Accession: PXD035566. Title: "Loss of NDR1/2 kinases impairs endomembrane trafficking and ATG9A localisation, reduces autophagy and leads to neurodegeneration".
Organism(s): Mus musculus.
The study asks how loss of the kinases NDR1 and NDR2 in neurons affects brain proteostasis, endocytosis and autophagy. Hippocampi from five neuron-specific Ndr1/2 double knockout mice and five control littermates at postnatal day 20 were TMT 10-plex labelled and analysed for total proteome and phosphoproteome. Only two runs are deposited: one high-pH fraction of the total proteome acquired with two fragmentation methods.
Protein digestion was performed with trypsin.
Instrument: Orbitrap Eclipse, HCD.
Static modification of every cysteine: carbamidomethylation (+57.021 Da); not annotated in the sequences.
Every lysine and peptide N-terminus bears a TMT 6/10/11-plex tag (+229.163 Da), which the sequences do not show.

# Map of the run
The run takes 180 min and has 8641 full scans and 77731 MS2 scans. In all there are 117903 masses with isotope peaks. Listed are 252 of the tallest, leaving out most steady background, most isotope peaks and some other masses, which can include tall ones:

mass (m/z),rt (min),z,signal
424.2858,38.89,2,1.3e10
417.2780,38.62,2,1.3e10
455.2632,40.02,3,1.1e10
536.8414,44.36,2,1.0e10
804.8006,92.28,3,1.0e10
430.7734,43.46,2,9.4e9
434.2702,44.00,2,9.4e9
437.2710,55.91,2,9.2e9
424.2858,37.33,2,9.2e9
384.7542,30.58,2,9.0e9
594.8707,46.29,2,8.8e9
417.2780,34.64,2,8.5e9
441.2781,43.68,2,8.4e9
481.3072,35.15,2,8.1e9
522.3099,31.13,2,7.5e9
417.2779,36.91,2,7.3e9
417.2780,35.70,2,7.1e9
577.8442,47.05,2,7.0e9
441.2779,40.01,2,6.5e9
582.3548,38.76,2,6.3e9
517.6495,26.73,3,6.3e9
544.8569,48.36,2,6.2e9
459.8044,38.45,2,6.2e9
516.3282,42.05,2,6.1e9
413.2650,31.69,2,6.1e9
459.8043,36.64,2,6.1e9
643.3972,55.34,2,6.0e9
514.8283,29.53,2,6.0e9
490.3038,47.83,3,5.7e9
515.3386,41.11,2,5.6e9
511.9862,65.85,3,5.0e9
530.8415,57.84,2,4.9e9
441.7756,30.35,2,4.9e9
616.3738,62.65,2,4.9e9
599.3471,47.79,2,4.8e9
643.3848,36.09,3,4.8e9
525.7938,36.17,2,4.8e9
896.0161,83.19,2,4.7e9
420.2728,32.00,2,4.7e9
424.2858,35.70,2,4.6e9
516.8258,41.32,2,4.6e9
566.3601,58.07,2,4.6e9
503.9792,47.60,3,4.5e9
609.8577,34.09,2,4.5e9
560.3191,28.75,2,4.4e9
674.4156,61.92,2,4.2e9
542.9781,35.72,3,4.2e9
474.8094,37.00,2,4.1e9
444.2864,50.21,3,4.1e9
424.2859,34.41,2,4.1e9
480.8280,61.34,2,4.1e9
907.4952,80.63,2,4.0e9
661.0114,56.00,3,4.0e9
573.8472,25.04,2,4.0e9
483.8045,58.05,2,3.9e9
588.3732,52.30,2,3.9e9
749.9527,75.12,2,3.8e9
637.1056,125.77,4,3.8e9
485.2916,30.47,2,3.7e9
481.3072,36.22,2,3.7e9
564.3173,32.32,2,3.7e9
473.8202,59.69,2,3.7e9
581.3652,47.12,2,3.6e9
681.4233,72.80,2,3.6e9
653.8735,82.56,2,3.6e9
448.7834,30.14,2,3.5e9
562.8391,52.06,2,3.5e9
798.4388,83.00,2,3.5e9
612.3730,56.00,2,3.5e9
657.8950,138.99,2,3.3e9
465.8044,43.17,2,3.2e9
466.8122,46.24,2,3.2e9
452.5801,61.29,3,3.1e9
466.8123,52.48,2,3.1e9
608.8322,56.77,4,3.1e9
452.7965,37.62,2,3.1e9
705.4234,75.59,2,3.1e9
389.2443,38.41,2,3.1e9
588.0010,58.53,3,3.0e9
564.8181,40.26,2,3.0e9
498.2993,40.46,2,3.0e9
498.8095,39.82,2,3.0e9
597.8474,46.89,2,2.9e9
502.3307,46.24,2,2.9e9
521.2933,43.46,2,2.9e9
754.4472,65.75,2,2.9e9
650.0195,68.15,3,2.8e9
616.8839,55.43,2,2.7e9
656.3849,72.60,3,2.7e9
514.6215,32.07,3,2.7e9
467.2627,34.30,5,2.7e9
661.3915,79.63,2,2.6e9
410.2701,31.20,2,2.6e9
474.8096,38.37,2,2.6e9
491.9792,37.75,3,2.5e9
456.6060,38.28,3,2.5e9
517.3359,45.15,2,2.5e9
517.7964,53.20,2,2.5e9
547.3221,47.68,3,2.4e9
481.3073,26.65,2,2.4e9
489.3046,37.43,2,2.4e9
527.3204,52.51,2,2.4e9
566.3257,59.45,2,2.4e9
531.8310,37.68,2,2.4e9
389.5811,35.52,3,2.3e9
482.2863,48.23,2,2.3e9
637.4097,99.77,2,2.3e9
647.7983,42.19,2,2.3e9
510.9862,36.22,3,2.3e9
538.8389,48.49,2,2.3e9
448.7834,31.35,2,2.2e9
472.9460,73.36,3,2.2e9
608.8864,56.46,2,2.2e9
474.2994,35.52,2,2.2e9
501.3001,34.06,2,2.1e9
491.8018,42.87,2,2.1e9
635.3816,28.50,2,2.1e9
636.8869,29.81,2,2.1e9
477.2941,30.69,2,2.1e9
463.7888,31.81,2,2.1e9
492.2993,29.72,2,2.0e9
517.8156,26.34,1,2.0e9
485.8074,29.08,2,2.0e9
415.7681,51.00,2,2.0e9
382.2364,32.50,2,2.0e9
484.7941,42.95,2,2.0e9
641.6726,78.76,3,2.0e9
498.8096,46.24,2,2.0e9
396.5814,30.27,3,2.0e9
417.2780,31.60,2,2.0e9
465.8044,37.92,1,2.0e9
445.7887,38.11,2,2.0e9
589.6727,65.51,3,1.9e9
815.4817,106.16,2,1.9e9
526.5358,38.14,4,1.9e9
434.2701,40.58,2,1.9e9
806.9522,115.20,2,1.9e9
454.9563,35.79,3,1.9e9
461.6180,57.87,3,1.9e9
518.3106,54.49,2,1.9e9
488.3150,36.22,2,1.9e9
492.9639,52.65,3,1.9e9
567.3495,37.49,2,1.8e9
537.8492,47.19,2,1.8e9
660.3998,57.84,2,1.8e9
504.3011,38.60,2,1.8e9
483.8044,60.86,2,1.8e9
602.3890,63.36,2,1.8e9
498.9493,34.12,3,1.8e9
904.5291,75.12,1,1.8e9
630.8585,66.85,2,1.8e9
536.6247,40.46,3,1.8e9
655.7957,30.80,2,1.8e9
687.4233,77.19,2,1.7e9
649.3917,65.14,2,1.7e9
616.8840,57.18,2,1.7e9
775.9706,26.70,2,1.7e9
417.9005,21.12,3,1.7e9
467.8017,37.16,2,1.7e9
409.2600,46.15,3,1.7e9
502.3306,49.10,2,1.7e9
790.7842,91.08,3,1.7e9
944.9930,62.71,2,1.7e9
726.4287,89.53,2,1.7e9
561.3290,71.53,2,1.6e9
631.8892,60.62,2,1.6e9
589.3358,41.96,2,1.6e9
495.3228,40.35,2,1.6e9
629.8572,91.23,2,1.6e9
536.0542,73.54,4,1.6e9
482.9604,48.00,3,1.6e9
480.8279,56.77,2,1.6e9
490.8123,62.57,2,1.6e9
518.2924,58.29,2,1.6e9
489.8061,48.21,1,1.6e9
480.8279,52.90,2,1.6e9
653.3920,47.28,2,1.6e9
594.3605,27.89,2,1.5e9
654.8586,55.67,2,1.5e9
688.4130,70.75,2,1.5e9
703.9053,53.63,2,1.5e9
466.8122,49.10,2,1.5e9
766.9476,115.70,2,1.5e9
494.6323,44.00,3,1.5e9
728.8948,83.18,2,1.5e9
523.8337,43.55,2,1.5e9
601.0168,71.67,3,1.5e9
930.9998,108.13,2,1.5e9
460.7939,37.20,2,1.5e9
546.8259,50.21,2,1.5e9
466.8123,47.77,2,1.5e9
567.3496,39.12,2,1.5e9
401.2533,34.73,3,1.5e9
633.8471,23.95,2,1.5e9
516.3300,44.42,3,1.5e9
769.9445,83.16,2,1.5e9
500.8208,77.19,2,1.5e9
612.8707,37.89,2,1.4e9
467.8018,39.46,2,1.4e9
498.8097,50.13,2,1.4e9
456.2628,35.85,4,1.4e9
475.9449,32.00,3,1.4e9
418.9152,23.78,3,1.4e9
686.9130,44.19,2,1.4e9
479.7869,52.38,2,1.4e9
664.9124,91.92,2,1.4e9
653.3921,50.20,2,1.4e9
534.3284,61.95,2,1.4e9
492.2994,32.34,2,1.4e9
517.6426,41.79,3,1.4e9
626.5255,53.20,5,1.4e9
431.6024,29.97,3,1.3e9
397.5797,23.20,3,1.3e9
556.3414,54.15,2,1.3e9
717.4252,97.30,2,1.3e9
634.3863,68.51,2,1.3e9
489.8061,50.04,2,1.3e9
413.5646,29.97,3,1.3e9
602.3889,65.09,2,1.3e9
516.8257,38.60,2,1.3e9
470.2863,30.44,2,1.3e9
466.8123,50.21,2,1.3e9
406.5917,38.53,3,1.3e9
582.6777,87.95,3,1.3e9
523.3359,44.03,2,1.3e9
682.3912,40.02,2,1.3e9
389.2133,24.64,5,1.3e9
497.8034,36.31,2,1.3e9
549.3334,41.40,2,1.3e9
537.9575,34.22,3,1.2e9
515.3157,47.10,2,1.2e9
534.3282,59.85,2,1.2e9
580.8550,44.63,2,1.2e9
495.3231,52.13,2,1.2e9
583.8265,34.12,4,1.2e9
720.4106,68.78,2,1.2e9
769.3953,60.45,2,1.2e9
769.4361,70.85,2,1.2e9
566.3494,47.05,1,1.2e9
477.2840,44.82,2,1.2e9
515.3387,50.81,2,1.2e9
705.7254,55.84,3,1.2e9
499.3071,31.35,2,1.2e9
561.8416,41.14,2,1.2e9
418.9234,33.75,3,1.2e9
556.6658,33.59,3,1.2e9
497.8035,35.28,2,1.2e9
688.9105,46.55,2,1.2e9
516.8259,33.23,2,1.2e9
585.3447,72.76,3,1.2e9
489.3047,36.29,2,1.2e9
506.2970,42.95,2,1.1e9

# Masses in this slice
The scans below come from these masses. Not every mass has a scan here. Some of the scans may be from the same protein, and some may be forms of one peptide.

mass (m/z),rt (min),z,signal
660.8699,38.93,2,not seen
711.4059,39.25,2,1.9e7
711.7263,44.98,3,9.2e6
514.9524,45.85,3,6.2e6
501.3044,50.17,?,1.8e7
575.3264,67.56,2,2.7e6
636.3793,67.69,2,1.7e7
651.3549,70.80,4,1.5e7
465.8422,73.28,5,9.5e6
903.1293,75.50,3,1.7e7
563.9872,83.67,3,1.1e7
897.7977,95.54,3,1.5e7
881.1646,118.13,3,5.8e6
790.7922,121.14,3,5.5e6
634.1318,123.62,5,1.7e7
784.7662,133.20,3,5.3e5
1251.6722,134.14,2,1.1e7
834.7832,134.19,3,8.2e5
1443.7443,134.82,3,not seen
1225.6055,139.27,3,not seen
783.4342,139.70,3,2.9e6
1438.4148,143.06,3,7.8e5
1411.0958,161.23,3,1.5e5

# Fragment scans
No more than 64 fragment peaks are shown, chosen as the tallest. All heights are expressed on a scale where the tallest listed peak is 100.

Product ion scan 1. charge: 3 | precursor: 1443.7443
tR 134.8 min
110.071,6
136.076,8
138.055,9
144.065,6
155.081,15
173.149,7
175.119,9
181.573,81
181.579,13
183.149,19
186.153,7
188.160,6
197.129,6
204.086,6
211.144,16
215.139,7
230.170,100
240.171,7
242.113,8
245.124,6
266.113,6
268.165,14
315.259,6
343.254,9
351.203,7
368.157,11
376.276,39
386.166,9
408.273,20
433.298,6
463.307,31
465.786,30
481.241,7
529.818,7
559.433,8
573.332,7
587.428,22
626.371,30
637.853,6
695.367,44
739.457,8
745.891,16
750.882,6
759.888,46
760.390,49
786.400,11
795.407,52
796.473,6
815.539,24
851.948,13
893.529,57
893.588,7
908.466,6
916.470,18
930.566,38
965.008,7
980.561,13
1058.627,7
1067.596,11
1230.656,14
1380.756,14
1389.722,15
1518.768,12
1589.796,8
Sequence: KLDDQSEDEALELEGPLIM(ox)PGSGSIYSSPGLYSK (near certain, 99%)
Assigned peaks: imm. Y = 136.076, internal GP = 155.081, internal PL-CO = 183.149, internal PL = 211.144, whole tag = 230.170, internal PGS = 242.113, internal GPL = 268.165, y1 = 376.276, internal PGSGS = 386.166, b3^2 = 408.273, y2 = 463.307, b4^2 = 465.786, b5^2 = 529.818, a1 = 559.433, b6^2 = 573.332, b1 = 587.428, y3 = 626.371, b7^2 = 637.853, b8^2 = 695.367, y4 = 739.457, b9-H2O^2 = 750.882, b9^2 = 759.888, b9^2+i = 760.390, b10-H2O^2 = 786.400, b10^2 = 795.407, y5 = 796.473, b3 = 815.539, b11^2 = 851.948, y6 = 893.529, b12^2 = 916.470, b4 = 930.566, y7 = 980.561, b5 = 1058.627, y8 = 1067.596, y9 = 1230.656, b8 = 1389.722, b9 = 1518.768, b10 = 1589.796

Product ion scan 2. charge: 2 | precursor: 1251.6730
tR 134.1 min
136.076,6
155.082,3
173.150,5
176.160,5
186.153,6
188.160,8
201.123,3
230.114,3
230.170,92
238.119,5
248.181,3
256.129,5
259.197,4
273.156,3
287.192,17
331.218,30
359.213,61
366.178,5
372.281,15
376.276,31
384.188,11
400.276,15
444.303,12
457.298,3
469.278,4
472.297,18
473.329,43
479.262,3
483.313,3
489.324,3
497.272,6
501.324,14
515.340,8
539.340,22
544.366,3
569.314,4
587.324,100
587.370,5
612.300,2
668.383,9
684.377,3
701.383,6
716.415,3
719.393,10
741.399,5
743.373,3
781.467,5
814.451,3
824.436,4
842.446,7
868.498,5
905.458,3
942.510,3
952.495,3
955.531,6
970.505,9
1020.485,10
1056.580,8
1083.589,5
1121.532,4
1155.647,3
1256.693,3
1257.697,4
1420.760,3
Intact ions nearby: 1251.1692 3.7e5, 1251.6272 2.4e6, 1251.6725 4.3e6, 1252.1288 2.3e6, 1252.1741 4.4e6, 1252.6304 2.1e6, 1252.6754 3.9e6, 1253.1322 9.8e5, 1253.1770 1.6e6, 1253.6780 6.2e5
Sequence: EIDPGTQLYTVTSSLEYK (near certain, 99%)
Assigned peaks: imm. Y = 136.076, internal PG = 155.082, internal TV = 201.123, internal TQ = 230.114, whole tag = 230.170, internal PGT-H2O = 238.119, internal PGT = 256.129, a1 = 331.218, b1 = 359.213, y1 = 376.276, internal PGTQ = 384.188, a2 = 444.303, b2 = 472.297, internal PGTQL = 497.272, y2 = 539.340, b3-H2O = 569.314, b3 = 587.324, y3 = 668.383, b4 = 684.377, y10-H2O^2 = 701.383, b5 = 741.399, y4 = 781.467, a6 = 814.451, b6-H2O = 824.436, b6 = 842.446, y5 = 868.498, a7 = 942.510, b7-H2O = 952.495, y6 = 955.531, b7 = 970.505, y7 = 1056.580, b8 = 1083.589, y8 = 1155.647, y9 = 1256.693, y9+i = 1257.697

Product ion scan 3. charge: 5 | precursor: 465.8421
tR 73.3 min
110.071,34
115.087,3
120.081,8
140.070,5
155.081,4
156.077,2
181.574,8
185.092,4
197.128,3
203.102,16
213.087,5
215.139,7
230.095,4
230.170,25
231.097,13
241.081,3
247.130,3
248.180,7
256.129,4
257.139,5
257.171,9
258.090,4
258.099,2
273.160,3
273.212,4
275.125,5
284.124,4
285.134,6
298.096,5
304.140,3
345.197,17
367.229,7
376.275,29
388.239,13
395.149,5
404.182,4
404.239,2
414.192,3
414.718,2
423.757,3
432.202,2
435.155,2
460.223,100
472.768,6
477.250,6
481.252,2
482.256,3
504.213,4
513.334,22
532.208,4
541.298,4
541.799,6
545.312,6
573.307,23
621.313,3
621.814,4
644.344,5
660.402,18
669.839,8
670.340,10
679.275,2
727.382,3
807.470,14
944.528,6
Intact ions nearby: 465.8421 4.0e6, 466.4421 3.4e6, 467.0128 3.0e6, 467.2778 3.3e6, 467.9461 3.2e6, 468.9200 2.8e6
Sequence: DDIATELPCHHFFHK (near certain, 99%)
Assigned peaks: imm. H = 110.071, imm. F = 120.081, internal TE-CO = 203.102, internal TE-H2O = 213.087, internal PC-CO = 230.095, whole tag = 230.170, internal TE = 231.097, internal HH-CO = 247.130, internal HF-CO = 257.139, y2^2 = 257.171, internal PC = 258.090, internal HH = 275.125, internal HF = 285.134, internal CH = 298.096, b1 = 345.197, y1 = 376.275, internal PCH = 395.149, y4^2 = 404.239, internal HFF = 432.202, internal CHH = 435.155, b2 = 460.223, y5^2 = 472.768, y2 = 513.334, internal PCHH = 532.208, y6^2 = 541.298, a3 = 545.312, b3 = 573.307, y7^2 = 621.313, y7^2+i = 621.814, b4 = 644.344, y3 = 660.402, y8^2 = 669.839, y8^2+i = 670.340, internal PCHHF = 679.275, b5-H2O = 727.382, y4 = 807.470, y5 = 944.528

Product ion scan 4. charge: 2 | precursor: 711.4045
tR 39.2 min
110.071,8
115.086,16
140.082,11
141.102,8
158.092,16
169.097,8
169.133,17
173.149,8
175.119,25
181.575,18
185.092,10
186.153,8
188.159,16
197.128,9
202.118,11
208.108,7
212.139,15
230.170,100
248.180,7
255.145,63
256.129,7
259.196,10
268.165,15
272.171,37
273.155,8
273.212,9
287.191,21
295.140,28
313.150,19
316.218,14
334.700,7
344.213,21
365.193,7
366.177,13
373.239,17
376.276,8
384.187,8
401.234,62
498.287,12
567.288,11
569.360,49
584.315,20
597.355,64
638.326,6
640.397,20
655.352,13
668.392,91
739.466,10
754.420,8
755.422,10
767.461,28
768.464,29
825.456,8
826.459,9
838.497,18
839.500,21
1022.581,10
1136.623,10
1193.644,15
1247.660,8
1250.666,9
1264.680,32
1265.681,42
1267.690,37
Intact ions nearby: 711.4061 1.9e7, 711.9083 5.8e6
Sequence: GGGPVAVAPSQPR (near certain, 99%)
Assigned peaks: internal AP-CO = 141.102, y1-NH3 = 158.092, internal AP = 169.097, internal PV-CO = 169.133, y1 = 175.119, internal PS = 185.092, internal PV = 197.128, whole tag = 230.170, y2-NH3 = 255.145, internal APS = 256.129, a1 = 259.196, internal PVA = 268.165, y2 = 272.171, b1 = 287.191, internal PSQ-H2O = 295.140, internal PSQ = 313.150, a2 = 316.218, b2 = 344.213, a3 = 373.239, internal APSQ = 384.187, b3 = 401.234, b4 = 498.287, y5-NH3 = 567.288, a5 = 569.360, y5 = 584.315, b5 = 597.355, y6-NH3 = 638.326, a6 = 640.397, y6 = 655.352, b6 = 668.392, a7 = 739.466, y7 = 754.420, b7 = 767.461, y8 = 825.456, b8 = 838.497, b10 = 1022.581

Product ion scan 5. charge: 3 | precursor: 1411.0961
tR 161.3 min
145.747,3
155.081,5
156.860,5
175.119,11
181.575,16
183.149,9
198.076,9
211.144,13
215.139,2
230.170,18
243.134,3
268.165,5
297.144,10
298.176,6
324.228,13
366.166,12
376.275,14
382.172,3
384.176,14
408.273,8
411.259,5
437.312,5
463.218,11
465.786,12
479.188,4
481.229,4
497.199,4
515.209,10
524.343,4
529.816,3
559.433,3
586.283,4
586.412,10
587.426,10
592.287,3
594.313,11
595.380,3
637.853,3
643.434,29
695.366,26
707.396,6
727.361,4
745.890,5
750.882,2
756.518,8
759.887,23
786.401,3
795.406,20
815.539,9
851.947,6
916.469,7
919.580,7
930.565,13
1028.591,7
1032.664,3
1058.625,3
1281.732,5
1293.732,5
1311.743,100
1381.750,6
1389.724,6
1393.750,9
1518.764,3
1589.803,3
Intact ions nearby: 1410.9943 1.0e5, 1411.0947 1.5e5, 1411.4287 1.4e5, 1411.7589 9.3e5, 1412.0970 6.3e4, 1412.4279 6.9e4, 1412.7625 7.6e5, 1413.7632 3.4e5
Sequence: KLDDQSEDEALELEGPLIMPGSGTDVLYIGPLK as its M+1 isotope (near certain, 99%)
Assigned peaks: whole tag = 230.170, internal GPL = 268.165, internal PLI = 324.228, y1 = 376.275, b3^2 = 408.273, b4^2 = 465.786, internal PGSGTD = 515.209, b5^2 = 529.816, a1 = 559.433, y3 = 586.412, b1 = 587.426, b7^2 = 637.853, y4 = 643.434, b8^2 = 695.366, b9-H2O^2 = 750.882, y5 = 756.518, b9^2 = 759.887, b10-H2O^2 = 786.401, b10^2 = 795.406, b3 = 815.539, b11^2 = 851.947, b12^2 = 916.469, y6 = 919.580, b4 = 930.565, y7 = 1032.664, b5 = 1058.625, b8 = 1389.724, b9 = 1518.764, b10 = 1589.803

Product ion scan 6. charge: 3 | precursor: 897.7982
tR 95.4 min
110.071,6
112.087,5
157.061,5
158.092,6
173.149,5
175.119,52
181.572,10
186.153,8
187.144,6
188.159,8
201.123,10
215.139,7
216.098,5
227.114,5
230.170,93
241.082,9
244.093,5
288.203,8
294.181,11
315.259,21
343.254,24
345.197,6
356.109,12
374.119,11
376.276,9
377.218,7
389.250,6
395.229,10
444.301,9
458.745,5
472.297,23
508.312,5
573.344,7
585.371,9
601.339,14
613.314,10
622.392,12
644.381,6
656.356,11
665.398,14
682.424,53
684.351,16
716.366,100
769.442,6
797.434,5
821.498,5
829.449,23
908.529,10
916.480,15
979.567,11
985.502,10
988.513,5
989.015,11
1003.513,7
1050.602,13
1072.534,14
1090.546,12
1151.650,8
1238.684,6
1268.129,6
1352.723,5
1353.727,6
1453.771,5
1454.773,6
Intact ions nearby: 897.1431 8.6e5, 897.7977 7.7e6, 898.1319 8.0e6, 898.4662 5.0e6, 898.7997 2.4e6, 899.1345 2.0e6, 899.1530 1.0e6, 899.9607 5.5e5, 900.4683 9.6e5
Sequence: LEEDISSSMTNSTAASRPPVTLR (near certain, 99%)
Assigned peaks: imm. R-NH3 = 112.087, y1-NH3 = 158.092, y1 = 175.119, internal TL-CO = 187.144, internal IS = 201.123, internal TL = 215.139, internal TN = 216.098, whole tag = 230.170, y2 = 288.203, internal PPV = 294.181, a1 = 315.259, b1 = 343.254, internal EED-H2O = 356.109, internal EED = 374.119, y3 = 389.250, internal PPVT = 395.229, a2 = 444.301, b2 = 472.297, internal PPVTL = 508.312, a3 = 573.344, y5 = 585.371, b3 = 601.339, y6-NH3 = 665.398, y6 = 682.424, b4 = 716.366, y7-NH3 = 821.498, b5 = 829.449, y8-NH3 = 908.529, b6 = 916.480, y9-NH3 = 979.567, b7-H2O = 985.502, y19^2 = 988.513, y19^2+i = 989.015, b7 = 1003.513, y10-NH3 = 1050.602, b8-H2O = 1072.534, b8 = 1090.546, y11-NH3 = 1151.650, y12-NH3 = 1238.684, y13-NH3 = 1352.723, y13-NH3+i = 1353.727, y14-NH3 = 1453.771, y14-NH3+i = 1454.773

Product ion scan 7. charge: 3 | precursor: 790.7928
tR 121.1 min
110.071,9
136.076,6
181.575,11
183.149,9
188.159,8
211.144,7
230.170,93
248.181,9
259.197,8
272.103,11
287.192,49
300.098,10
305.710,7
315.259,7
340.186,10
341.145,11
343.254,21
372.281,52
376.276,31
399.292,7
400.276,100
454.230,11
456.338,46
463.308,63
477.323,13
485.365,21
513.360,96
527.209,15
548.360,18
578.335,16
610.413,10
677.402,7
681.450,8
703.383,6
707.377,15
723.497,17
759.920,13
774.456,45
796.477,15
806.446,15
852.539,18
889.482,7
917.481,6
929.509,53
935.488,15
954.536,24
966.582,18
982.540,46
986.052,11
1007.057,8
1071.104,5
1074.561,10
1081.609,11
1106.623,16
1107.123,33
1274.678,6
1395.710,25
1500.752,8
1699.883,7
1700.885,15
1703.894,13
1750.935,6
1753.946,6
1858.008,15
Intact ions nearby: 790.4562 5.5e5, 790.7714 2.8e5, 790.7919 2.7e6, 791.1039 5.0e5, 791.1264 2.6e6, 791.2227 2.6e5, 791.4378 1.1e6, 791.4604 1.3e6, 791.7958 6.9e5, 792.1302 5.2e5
Sequence: GIIPLENLSIREVEDSK (near certain, 99%)
Assigned peaks: internal IP-CO = 183.149, internal IP = 211.144, whole tag = 230.170, a1 = 259.197, b1 = 287.192, internal PLE = 340.186, a2 = 372.281, y1 = 376.276, b2 = 400.276, internal PLEN = 454.230, y2 = 463.308, a3 = 485.365, b3 = 513.360, y3 = 578.335, b4 = 610.413, y4 = 707.377, b5 = 723.497, y11^2 = 759.920, b12-NH3^2 = 774.456, y5 = 806.446, b6 = 852.539, y6-H2O = 917.481, y14^2 = 929.509, y6 = 935.488, b15^2 = 954.536, b7 = 966.582, y15^2 = 986.052, y7-NH3 = 1074.561, y9-NH3 = 1274.678, y14 = 1858.008

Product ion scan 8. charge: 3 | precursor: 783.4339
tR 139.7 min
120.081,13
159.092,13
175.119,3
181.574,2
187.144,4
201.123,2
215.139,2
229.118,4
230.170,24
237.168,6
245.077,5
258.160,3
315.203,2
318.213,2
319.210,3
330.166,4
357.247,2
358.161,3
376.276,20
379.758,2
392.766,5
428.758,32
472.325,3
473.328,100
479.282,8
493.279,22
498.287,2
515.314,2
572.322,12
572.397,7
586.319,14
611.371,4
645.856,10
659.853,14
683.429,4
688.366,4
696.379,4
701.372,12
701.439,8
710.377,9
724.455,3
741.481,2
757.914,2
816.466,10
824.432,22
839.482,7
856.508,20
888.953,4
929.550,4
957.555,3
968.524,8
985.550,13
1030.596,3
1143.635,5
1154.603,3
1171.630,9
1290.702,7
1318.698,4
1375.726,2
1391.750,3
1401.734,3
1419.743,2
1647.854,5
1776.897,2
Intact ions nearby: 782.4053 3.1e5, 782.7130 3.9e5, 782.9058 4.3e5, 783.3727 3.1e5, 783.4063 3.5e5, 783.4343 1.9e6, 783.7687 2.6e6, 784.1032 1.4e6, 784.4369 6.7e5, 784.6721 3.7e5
Sequence: ERLLDEWFTLDEVPK (very likely, 95%)
Assigned peaks: imm. F = 120.081, imm. W = 159.092, internal TL-CO = 187.144, internal LD-CO = 201.123, internal TL = 215.139, internal LD = 229.118, whole tag = 230.170, y2^2 = 237.168, internal DE = 245.077, b2^2 = 258.160, internal TLD = 330.166, internal LDE = 358.161, y1 = 376.276, b5^2 = 428.758, y2 = 473.328, b6^2 = 493.279, b2-NH3 = 498.287, b2 = 515.314, y3 = 572.397, b7^2 = 586.319, b3-NH3 = 611.371, b8^2 = 659.853, y4-H2O = 683.429, b9-H2O^2 = 701.372, y4 = 701.439, b9^2 = 710.377, b4-NH3 = 724.455, b4 = 741.481, b10-H2O^2 = 757.914, y5 = 816.466, b11^2 = 824.432, b5-NH3 = 839.482, b5 = 856.508, b12^2 = 888.953, y6 = 929.550, a6 = 957.555, b6-NH3 = 968.524, b6 = 985.550, y7 = 1030.596, a7 = 1143.635, b7-NH3 = 1154.603, b7 = 1171.630, a8 = 1290.702, b8 = 1318.698, a9 = 1391.750, b9-H2O = 1401.734, b9 = 1419.743, b11 = 1647.854, b12 = 1776.897

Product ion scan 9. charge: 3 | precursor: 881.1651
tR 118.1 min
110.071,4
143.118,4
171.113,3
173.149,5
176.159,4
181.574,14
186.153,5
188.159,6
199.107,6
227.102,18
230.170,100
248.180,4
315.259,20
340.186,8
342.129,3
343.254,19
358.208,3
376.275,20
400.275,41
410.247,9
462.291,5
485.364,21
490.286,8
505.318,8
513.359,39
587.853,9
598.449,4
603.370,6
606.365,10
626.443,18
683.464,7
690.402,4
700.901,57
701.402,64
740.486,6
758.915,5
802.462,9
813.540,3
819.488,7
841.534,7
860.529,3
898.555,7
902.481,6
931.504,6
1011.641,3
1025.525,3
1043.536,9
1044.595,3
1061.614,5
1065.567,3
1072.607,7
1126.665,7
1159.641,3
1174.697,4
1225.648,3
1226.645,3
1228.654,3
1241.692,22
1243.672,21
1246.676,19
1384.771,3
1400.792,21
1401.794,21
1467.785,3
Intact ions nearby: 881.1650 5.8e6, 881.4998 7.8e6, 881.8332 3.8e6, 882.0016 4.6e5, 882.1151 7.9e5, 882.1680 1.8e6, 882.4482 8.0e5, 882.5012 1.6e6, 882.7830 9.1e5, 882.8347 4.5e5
Sequence: IGIIGGTGLDDPEILEGRTEK (near certain, 99%)
Assigned peaks: internal GI-CO = 143.118, internal GI = 171.113, internal PE-CO = 199.107, internal PE = 227.102, whole tag = 230.170, a1 = 315.259, internal PEI = 340.186, internal DPE = 342.129, b1 = 343.254, y1 = 376.275, b2 = 400.275, y5^2 = 410.247, a3 = 485.364, y2 = 505.318, b3 = 513.359, y8^2 = 587.853, a4 = 598.449, y3 = 606.365, b4 = 626.443, b5 = 683.464, y10^2 = 700.901, y10^2+i = 701.402, b6 = 740.486, y5-NH3 = 802.462, a7 = 813.540, y5 = 819.488, b7 = 841.534, b8 = 898.555, y6-NH3 = 931.504, b9 = 1011.641, y7-NH3 = 1044.595, y7 = 1061.614, b10 = 1126.665, y8 = 1174.697, b11 = 1241.692, y10 = 1400.792, y10+i = 1401.794, b13 = 1467.785

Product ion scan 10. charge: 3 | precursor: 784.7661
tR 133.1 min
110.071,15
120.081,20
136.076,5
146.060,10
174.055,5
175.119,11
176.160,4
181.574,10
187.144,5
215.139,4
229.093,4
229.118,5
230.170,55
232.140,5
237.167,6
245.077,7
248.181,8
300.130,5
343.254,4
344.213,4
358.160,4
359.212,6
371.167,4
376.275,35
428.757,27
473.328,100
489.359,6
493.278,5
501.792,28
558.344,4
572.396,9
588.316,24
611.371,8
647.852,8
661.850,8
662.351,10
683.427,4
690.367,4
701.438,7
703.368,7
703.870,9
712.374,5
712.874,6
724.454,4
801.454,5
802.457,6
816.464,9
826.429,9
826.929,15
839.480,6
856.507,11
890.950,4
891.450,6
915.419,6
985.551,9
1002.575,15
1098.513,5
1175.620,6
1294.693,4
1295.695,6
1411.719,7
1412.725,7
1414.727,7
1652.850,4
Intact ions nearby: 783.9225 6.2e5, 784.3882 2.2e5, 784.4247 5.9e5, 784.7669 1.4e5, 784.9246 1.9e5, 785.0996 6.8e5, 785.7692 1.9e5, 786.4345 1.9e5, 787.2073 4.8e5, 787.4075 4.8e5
Against scan 8, this peptide measures about 4.00 Da heavier. Recurring here: scan 8's b6, b6^2, y1, y2, y2^2, y3, y4 and y5. Moved by the same mass, divided by the ion's charge: scan 8's b7 to 1175.620, b7^2 to 588.316, b8^2 to 661.850, b9^2 to 712.374, b11^2 to 826.429.
Sequence: ERLLDEW(kyn)FTLDEVPK (very likely, 90%)
Assigned peaks: imm. F = 120.081, internal TL-CO = 187.144, internal TL = 215.139, internal LD = 229.118, whole tag = 230.170, y2^2 = 237.167, internal DE = 245.077, internal LDE = 358.160, b1 = 359.212, y1 = 376.275, b5^2 = 428.757, y2 = 473.328, b6^2 = 493.278, y3 = 572.396, b7^2 = 588.316, b3-NH3 = 611.371, b8^2 = 661.850, b8^2+i = 662.351, y4-H2O = 683.427, y4 = 701.438, b9-H2O^2 = 703.368, b9-H2O^2+i = 703.870, b9^2 = 712.374, b9^2+i = 712.874, b4-NH3 = 724.454, y5 = 816.464, b11^2 = 826.429, b11^2+i = 826.929, b5-NH3 = 839.480, b5 = 856.507, b12^2 = 890.950, b12^2+i = 891.450, b6 = 985.551, b7 = 1175.620

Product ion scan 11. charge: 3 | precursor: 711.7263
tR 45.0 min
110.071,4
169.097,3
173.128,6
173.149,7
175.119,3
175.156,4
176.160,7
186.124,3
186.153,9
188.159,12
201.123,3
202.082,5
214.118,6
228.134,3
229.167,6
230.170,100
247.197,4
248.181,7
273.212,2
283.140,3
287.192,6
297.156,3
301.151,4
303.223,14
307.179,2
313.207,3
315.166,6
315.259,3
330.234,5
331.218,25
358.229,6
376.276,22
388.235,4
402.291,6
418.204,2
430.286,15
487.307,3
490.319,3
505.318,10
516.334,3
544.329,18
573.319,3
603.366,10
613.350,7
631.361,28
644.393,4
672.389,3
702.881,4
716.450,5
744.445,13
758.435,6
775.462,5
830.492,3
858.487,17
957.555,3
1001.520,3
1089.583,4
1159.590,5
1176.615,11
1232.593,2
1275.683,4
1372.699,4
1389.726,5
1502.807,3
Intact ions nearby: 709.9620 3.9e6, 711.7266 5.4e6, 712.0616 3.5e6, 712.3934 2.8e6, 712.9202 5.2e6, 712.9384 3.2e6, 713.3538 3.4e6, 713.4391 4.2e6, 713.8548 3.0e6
Sequence: TVNSLNVSANENREK (near certain, 99%)
Assigned peaks: internal SL-CO = 173.128, internal VN-CO = 186.124, internal SL = 201.123, internal NS = 202.082, internal VN = 214.118, internal LN = 228.134, whole tag = 230.170, internal VNS-H2O = 283.140, internal NSL-H2O = 297.156, internal VNS = 301.151, a1 = 303.223, internal NSL = 315.166, b1 = 331.218, y1 = 376.276, y4^2 = 388.235, a2 = 402.291, b2 = 430.286, y2-H2O = 487.307, y2 = 505.318, a3 = 516.334, b3 = 544.329, a4 = 603.366, b4-H2O = 613.350, b4 = 631.361, y3-NH3 = 644.393, a5 = 716.450, b5 = 744.445, y4-NH3 = 758.435, y4 = 775.462, a6 = 830.492, b6 = 858.487, b7 = 957.555, y6-NH3 = 1001.520, y7 = 1089.583, y8-NH3 = 1159.590, y8 = 1176.615, y9 = 1275.683, y10-NH3 = 1372.699, y10 = 1389.726, y11 = 1502.807

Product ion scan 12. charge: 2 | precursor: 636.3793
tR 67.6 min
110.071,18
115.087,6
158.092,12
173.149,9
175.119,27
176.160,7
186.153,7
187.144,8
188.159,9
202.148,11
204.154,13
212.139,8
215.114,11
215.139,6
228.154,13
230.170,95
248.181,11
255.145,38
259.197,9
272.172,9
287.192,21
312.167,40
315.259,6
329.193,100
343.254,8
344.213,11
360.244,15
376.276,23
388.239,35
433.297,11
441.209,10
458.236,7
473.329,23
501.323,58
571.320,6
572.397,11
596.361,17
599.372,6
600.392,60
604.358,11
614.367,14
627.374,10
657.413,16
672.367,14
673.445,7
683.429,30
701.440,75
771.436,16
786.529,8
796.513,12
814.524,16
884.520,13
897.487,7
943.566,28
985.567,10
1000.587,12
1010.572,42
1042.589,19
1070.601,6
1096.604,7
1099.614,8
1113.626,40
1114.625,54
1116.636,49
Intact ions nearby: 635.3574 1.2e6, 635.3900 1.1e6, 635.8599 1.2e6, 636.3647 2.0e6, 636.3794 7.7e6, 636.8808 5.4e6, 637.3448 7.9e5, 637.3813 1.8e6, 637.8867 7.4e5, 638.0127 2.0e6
Sequence: GTIVTIEGPR (near certain, 99%)
Assigned peaks: y1-NH3 = 158.092, y1 = 175.119, internal TI-CO = 187.144, internal TI = 215.139, whole tag = 230.170, y2-NH3 = 255.145, a1 = 259.197, y2 = 272.172, b1 = 287.192, y3-NH3 = 312.167, y3 = 329.193, a2 = 360.244, b2 = 388.239, y4-NH3 = 441.209, y4 = 458.236, a3 = 473.329, b3 = 501.323, y5 = 571.320, a4 = 572.397, b4 = 600.392, prec-H2O^2 = 627.374, y6 = 672.367, a5 = 673.445, b5-H2O = 683.429, b5 = 701.440, y7 = 771.436, a6 = 786.529, b6-H2O = 796.513, b6 = 814.524, y8 = 884.520, b7 = 943.566, y9 = 985.567, b8 = 1000.587

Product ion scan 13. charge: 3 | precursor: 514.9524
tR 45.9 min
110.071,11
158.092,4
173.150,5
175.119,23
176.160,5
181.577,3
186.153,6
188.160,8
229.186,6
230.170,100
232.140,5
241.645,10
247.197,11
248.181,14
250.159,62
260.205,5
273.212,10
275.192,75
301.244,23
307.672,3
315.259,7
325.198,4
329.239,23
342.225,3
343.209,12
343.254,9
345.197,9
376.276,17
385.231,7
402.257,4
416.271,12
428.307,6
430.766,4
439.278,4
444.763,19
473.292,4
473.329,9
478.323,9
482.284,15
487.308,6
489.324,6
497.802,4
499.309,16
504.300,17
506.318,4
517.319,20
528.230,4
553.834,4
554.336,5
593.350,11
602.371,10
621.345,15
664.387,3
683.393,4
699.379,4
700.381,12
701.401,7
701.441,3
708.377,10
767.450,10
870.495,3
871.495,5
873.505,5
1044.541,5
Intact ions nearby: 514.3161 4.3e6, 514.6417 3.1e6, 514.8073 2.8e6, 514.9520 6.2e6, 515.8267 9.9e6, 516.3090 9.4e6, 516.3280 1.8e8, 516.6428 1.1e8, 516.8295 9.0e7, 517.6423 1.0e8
Sequence: VSTPSLDDPARR (near certain, 99%)
Assigned peaks: y1-NH3 = 158.092, y1 = 175.119, whole tag = 230.170, y4-NH3^2 = 241.645, y4^2 = 250.159, a1 = 301.244, y5^2 = 307.672, internal PAR = 325.198, b1 = 329.239, y3-NH3 = 385.231, y3 = 402.257, b2 = 416.271, y4-NH3 = 482.284, a3 = 489.324, y4 = 499.309, b3 = 517.319, internal PSLDD = 528.230, b5-H2O = 683.393, b5 = 701.401, b8 = 1044.541

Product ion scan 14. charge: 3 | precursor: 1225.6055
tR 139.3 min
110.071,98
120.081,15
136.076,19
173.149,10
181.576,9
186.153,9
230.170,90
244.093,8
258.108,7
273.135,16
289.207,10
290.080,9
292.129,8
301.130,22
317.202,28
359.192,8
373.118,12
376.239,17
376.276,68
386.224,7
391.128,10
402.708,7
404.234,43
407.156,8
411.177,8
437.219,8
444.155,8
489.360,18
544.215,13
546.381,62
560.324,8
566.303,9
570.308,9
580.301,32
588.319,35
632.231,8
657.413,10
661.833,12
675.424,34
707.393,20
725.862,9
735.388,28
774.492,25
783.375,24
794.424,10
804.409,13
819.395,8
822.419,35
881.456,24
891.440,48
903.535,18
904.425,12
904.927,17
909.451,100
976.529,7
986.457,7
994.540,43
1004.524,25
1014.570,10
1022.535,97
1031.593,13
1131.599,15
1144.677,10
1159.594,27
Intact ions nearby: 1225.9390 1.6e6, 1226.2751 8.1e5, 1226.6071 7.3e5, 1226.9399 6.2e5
Sequence: SSPSFSSLHYQDAGNYVCETALQEVEGLK (near certain, 99%)
Assigned peaks: imm. H = 110.071, imm. F = 120.081, imm. Y = 136.076, whole tag = 230.170, internal QD = 244.093, internal QE = 258.108, internal HY-CO = 273.135, a1 = 289.207, internal CE = 290.080, internal YQ = 292.129, internal HY = 301.130, b1 = 317.202, internal CET-H2O = 373.118, a2 = 376.239, y1 = 376.276, b2-H2O = 386.224, internal CET = 391.128, b2 = 404.234, internal YQD = 407.156, y2 = 489.360, internal HYQD = 544.215, y3 = 546.381, a4 = 560.324, b4-H2O = 570.308, b9^2 = 580.301, b4 = 588.319, y4-H2O = 657.413, b10^2 = 661.833, y4 = 675.424, a5 = 707.393, b11^2 = 725.862, b5 = 735.388, y5 = 774.492, b12^2 = 783.375, a6 = 794.424, b6-H2O = 804.409, b6 = 822.419, a7 = 881.456, b7-H2O = 891.440, y6 = 903.535, b15^2 = 904.425, b15^2+i = 904.927, b7 = 909.451, a8 = 994.540, b8-H2O = 1004.524, y7-NH3 = 1014.570, b8 = 1022.535, y7 = 1031.593, a9 = 1131.599, y8 = 1144.677, b9 = 1159.594

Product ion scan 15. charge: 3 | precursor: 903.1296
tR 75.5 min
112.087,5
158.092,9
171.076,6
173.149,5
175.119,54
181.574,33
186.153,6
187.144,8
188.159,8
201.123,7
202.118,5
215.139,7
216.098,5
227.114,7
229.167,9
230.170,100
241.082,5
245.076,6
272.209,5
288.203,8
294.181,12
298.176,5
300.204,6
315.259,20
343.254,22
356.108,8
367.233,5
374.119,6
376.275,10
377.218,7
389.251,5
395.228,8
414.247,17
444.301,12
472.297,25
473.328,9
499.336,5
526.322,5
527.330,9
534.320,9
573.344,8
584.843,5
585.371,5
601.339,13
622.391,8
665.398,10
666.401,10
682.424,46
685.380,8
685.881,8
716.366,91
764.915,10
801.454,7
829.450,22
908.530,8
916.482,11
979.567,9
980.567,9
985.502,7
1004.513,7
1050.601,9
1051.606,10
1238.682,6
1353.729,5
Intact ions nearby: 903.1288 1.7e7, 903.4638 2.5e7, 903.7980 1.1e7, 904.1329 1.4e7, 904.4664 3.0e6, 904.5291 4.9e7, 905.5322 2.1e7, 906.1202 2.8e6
Compared with scan 6, the neutral mass is about 15.99 Da heavier. Recurring here: that scan's b4, b5, b6, y1, y2, y3, y5 and y6.
Sequence: LEEDISSSM(ox)TNSTAASRPPVTLR (near certain, 99%)
Assigned peaks: imm. R-NH3 = 112.087, y1-NH3 = 158.092, y1 = 175.119, internal TL-CO = 187.144, internal IS = 201.123, internal TL = 215.139, internal TN = 216.098, whole tag = 230.170, internal ED = 245.076, y2 = 288.203, internal PPV = 294.181, internal PVT = 298.176, a1 = 315.259, b1 = 343.254, internal EED-H2O = 356.108, internal EED = 374.119, y3 = 389.251, internal PPVT = 395.228, a2 = 444.301, b2 = 472.297, y10^2 = 534.320, a3 = 573.344, y11^2 = 584.843, y5 = 585.371, b3 = 601.339, y6-NH3 = 665.398, y6 = 682.424, y13^2 = 685.380, y13^2+i = 685.881, b4 = 716.366, a5 = 801.454, b5 = 829.450, y8-NH3 = 908.530, b6 = 916.482, y9-NH3 = 979.567, y9-NH3+i = 980.567, b7-H2O = 985.502, y10-NH3 = 1050.601, y10-NH3+i = 1051.606, y12-NH3 = 1238.682

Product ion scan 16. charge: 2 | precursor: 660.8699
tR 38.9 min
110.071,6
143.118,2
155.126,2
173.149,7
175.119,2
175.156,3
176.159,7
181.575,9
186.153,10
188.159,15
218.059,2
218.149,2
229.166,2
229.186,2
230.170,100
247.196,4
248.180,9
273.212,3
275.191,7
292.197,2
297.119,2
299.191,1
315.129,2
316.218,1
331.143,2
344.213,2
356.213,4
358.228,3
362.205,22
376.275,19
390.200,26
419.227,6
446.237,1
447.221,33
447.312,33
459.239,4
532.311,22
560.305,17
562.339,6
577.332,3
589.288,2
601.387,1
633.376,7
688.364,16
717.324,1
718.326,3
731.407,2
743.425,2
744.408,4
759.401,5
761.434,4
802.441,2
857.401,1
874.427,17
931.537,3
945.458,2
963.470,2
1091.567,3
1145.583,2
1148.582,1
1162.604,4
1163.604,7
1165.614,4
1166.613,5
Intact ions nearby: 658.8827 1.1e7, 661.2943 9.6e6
Sequence: CGIQADAK (near certain, 99%)
Assigned peaks: whole tag = 230.170, internal QAD = 315.129, a1 = 362.205, y1 = 376.275, b1 = 390.200, a2 = 419.227, b2 = 447.221, y2 = 447.312, a3 = 532.311, b3 = 560.305, y3 = 562.339, y4 = 633.376, b4 = 688.364, a5 = 731.407, y5-H2O = 743.425, y5-NH3 = 744.408, b5 = 759.401, y5 = 761.434, b6-NH3 = 857.401, b6 = 874.427, y7 = 931.537, b7 = 945.458

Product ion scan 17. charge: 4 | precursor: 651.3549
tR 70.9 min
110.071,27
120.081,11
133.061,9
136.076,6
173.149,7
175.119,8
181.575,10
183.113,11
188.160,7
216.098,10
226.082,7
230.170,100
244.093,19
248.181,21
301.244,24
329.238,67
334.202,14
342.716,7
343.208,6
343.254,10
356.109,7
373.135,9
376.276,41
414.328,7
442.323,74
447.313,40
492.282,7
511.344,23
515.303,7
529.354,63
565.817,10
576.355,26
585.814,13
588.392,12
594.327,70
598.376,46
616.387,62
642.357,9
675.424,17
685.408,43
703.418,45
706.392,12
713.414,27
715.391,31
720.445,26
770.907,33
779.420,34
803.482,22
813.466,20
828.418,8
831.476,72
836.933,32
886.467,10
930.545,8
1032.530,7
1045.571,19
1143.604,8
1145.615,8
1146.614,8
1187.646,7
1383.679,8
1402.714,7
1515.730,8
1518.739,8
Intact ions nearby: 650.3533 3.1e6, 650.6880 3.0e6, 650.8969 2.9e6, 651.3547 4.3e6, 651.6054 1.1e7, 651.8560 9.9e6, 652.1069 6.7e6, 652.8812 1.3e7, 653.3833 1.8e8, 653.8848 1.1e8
Sequence: VISSSQVDQEIGFNRHEAK (near certain, 99%)
Assigned peaks: imm. H = 110.071, imm. F = 120.081, internal SQ = 216.098, whole tag = 230.170, internal DQ = 244.093, a1 = 301.244, b1 = 329.238, internal DQE = 373.135, y1 = 376.276, a2 = 414.328, b2 = 442.323, y2 = 447.313, y6^2 = 492.282, b3-H2O = 511.344, b3 = 529.354, y7^2 = 565.817, y3 = 576.355, y8-NH3^2 = 585.814, a4 = 588.392, y8^2 = 594.327, b4-H2O = 598.376, b4 = 616.387, y9-NH3^2 = 642.357, a5 = 675.424, b5-H2O = 685.408, b5 = 703.418, y10-H2O^2 = 706.392, y4 = 713.414, y10^2 = 715.391, y11-NH3^2 = 770.907, y11^2 = 779.420, a6 = 803.482, b6-H2O = 813.466, y12-NH3^2 = 828.418, b6 = 831.476, y12^2 = 836.933, y13^2 = 886.467, b7 = 930.545, b8 = 1045.571, y8 = 1187.646

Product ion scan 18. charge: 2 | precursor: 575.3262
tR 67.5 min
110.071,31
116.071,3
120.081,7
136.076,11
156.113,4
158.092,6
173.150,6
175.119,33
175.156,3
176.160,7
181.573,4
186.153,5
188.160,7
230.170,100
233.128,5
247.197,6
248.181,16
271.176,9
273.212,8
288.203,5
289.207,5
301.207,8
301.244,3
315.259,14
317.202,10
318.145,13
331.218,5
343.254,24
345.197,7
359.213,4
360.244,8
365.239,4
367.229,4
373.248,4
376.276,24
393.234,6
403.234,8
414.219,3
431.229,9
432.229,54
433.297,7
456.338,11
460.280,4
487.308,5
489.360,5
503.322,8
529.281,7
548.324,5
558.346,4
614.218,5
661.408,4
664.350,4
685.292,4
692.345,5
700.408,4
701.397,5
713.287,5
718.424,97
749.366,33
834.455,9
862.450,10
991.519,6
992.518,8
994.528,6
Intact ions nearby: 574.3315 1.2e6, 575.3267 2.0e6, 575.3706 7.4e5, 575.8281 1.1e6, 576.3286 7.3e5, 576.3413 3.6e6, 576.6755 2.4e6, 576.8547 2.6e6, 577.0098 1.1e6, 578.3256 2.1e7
Sequence: SDPYGIIR (near certain, 99%)
Assigned peaks: imm. Y = 136.076, y1-NH3 = 158.092, y1 = 175.119, whole tag = 230.170, y2-NH3 = 271.176, y2 = 288.203, a1 = 289.207, b1 = 317.202, internal PYG = 318.145, b2-H2O = 414.219, internal PYGI = 431.229, b2 = 432.229, b3 = 529.281, a4 = 664.350, b4 = 692.345, y6-NH3 = 701.397, y6 = 718.424, b5 = 749.366, a6 = 834.455, b6 = 862.450

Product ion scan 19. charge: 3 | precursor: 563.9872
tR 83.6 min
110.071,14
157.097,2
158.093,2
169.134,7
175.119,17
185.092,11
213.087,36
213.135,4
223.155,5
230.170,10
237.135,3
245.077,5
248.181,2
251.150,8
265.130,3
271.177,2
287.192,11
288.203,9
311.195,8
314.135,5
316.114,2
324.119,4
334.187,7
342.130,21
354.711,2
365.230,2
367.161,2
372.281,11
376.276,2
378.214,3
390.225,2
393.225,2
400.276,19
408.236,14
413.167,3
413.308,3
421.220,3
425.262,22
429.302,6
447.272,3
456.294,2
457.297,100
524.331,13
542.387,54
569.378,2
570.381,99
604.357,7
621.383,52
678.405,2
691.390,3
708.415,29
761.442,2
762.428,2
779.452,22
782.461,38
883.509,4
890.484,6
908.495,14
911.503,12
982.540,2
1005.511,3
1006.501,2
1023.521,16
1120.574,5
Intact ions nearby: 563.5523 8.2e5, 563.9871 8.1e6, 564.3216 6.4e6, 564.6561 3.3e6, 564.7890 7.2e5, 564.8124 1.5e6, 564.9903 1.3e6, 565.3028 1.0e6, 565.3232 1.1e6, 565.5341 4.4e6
Sequence: GLGLPDEASPVHLR (near certain, 99%)
Assigned peaks: imm. H = 110.071, internal SP-CO = 157.097, y1-NH3 = 158.093, y1 = 175.119, internal SP = 185.092, internal PD = 213.087, y3^2 = 213.135, internal HL-CO = 223.155, whole tag = 230.170, internal VH = 237.135, internal DE = 245.077, internal HL = 251.150, y2-NH3 = 271.177, b1 = 287.192, y2 = 288.203, y5^2 = 311.195, internal DEA = 316.114, internal PDE-H2O = 324.119, internal PVH = 334.187, internal PDE = 342.130, y6^2 = 354.711, a2 = 372.281, y7^2 = 390.225, b2 = 400.276, y3-NH3 = 408.236, internal PDEA = 413.167, internal SPVH = 421.220, y3 = 425.262, a3 = 429.302, internal PVHL = 447.272, b3 = 457.297, y4 = 524.331, a4 = 542.387, b4 = 570.381, y5-NH3 = 604.357, y5 = 621.383, y6-NH3 = 691.390, y6 = 708.415, y7-H2O = 761.442, y7-NH3 = 762.428, y7 = 779.452, b6 = 782.461, a7 = 883.509, y8-H2O = 890.484, y8 = 908.495, b7 = 911.503, b8 = 982.540, y9-H2O = 1005.511, y9-NH3 = 1006.501, y9 = 1023.521, y10 = 1120.574

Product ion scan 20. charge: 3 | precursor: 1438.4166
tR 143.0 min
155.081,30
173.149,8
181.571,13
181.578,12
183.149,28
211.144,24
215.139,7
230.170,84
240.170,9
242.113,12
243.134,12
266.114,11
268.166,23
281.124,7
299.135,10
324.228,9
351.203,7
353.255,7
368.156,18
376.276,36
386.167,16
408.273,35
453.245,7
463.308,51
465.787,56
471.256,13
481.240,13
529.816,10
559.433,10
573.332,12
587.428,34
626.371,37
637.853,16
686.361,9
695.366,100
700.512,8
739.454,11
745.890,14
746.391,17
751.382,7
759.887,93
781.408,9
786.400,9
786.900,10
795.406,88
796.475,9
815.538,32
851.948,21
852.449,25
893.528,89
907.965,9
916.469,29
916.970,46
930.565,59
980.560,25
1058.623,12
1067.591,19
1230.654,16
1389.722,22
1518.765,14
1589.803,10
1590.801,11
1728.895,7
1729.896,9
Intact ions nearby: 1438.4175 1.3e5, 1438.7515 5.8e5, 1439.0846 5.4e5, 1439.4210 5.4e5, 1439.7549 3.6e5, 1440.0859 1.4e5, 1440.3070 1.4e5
Relative to scan 1, the neutral mass is about 15.98 Da lighter. The peaks in common include that scan's y2, y3, y4, y5, y6, y7, y8 and y9.
Sequence: KLDDQSEDEALELEGPLIMPGSGSIYSSPGLYSK (near certain, 99%)
Assigned peaks: internal GP = 155.081, internal PL-CO = 183.149, internal PL = 211.144, internal LE-CO = 215.139, whole tag = 230.170, internal PGS = 242.113, internal LE = 243.134, internal GPL = 268.166, internal PGSG = 299.135, internal PLI = 324.228, y1 = 376.276, internal PGSGS = 386.167, b3^2 = 408.273, y2 = 463.308, b4^2 = 465.787, b5^2 = 529.816, a1 = 559.433, b6^2 = 573.332, b1 = 587.428, y3 = 626.371, b7^2 = 637.853, b8-H2O^2 = 686.361, b8^2 = 695.366, b2 = 700.512, y4 = 739.454, b9^2 = 759.887, b10-H2O^2 = 786.400, b10-NH3^2 = 786.900, b10^2 = 795.406, y5 = 796.475, b3 = 815.538, b11^2 = 851.948, b11^2+i = 852.449, y6 = 893.528, b12^2 = 916.469, b12^2+i = 916.970, b4 = 930.565, y7 = 980.560, b5 = 1058.623, y8 = 1067.591, y9 = 1230.654, b8 = 1389.722, b9 = 1518.765, b10 = 1589.803, b10+i = 1590.801, y15 = 1728.895, y15+i = 1729.896

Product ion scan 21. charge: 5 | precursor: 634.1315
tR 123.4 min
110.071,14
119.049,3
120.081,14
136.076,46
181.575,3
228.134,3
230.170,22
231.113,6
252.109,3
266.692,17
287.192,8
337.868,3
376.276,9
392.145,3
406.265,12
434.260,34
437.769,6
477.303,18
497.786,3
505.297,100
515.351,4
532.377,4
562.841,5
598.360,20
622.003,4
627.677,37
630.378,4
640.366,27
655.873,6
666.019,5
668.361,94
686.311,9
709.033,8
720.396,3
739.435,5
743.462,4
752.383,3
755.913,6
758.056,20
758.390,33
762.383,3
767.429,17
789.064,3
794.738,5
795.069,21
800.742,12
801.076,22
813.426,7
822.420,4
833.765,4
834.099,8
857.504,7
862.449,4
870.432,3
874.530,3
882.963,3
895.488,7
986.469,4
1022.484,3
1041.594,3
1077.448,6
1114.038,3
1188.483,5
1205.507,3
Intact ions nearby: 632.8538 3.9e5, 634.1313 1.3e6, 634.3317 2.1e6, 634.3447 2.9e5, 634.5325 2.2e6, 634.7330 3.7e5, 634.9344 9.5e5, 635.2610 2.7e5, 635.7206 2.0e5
Sequence: GFAYVQFEDVRDAEDALHNLDRK (near certain, 99%)
Assigned peaks: imm. H = 110.071, imm. F = 120.081, imm. Y = 136.076, internal VQ = 228.134, whole tag = 230.170, internal HN = 252.109, y2^2 = 266.692, b1 = 287.192, y6^3 = 337.868, y1 = 376.276, internal FED = 392.145, a2 = 406.265, b2 = 434.260, y5^2 = 437.769, a3 = 477.303, y6-NH3^2 = 497.786, b3 = 505.297, y2-NH3 = 515.351, y2 = 532.377, y7^2 = 562.841, y8^2 = 598.360, y14^3 = 627.677, y3-NH3 = 630.378, a4 = 640.366, y9^2 = 655.873, y15^3 = 666.019, b4 = 668.361, y16^3 = 709.033, y10^2 = 720.396, a5 = 739.435, y4-NH3 = 743.462, y11^2 = 755.913, y17^3 = 758.056, y17^3+i = 758.390, b5 = 767.429, y18^3 = 800.742, y18^3+i = 801.076, y12^2 = 813.426, y19^3 = 833.765, y19^3+i = 834.099, y5-NH3 = 857.504, y5 = 874.530, y13-NH3^2 = 882.963, b6 = 895.488, b15^2 = 986.469

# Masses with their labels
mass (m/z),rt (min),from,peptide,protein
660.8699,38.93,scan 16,CGIQADAK,Fermt2
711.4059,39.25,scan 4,GGGPVAVAPSQPR,Plppr3
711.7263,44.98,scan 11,TVNSLNVSANENREK,a variant or close relative of Alcam
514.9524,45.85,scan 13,VSTPSLDDPARR,Plppr3
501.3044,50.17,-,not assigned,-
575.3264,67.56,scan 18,SDPYGIIR,Esyt2
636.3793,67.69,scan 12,GTIVTIEGPR,Mtap
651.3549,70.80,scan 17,VISSSQVDQEIGFNRHEAK,Pja2
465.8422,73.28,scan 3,DDIATELPCHHFFHK,Pja2
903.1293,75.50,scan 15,LEEDISSSM(ox)TNSTAASRPPVTLR,Pcbp2
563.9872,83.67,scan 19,GLGLPDEASPVHLR,Plppr3
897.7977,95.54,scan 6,LEEDISSSMTNSTAASRPPVTLR,Pcbp2
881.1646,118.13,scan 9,IGIIGGTGLDDPEILEGRTEK,Mtap
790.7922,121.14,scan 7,GIIPLENLSIREVEDSK,Cyth1
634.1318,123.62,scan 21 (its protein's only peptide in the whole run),GFAYVQFEDVRDAEDALHNLDRK,Srsf10 (rests on one peptide)
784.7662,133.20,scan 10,ERLLDEW(kyn)FTLDEVPK,Esyt2
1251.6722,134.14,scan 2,EIDPGTQLYTVTSSLEYK,Alcam
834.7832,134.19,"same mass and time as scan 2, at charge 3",EIDPGTQLYTVTSSLEYK,Alcam
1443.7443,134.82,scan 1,KLDDQSEDEALELEGPLIM(ox)PGSGSIYSSPGLYSK,Fermt2
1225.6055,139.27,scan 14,SSPSFSSLHYQDAGNYVCETALQEVEGLK,Alcam
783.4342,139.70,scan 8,ERLLDEWFTLDEVPK,Esyt2
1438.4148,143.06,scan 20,KLDDQSEDEALELEGPLIMPGSGSIYSSPGLYSK,Fermt2
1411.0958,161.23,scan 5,KLDDQSEDEALELEGPLIMPGSGTDVLYIGPLK as its M+1 isotope,a variant or close relative of Fermt2

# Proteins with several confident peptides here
- Scans 1, 5, 16 and 20: 3 peptides of Fermitin family homolog 2 (Fermt2, Q8CIB5) or of its close relatives.
- Scans 2, 11 and 14: 3 peptides of CD166 antigen (Alcam, Q61490) or of its close relatives.
- Scans 3 and 17: 2 peptides of E3 ubiquitin-protein ligase Praja-2 (Pja2, Q80U04). These scans cover residues 318-336 and 643-657 of its 707 residues.
- Scans 4, 13 and 19: 3 peptides of Phospholipid phosphatase-related protein type 3 (Plppr3, Q7TPB0). These scans cover residues 378-389, 418-431 and 524-536 of its 716 residues.
- Scans 8, 10 and 18: 2 peptides of Extended synaptotagmin-2 (Esyt2, Q3TZZ7). These scans cover residues 336-343 and 406-420 of its 845 residues.
- Scans 9 and 12: 2 peptides of S-methyl-5'-thioadenosine phosphorylase (Mtap, Q9CQ65). These scans cover residues 12-32 and 167-176 of its 283 residues.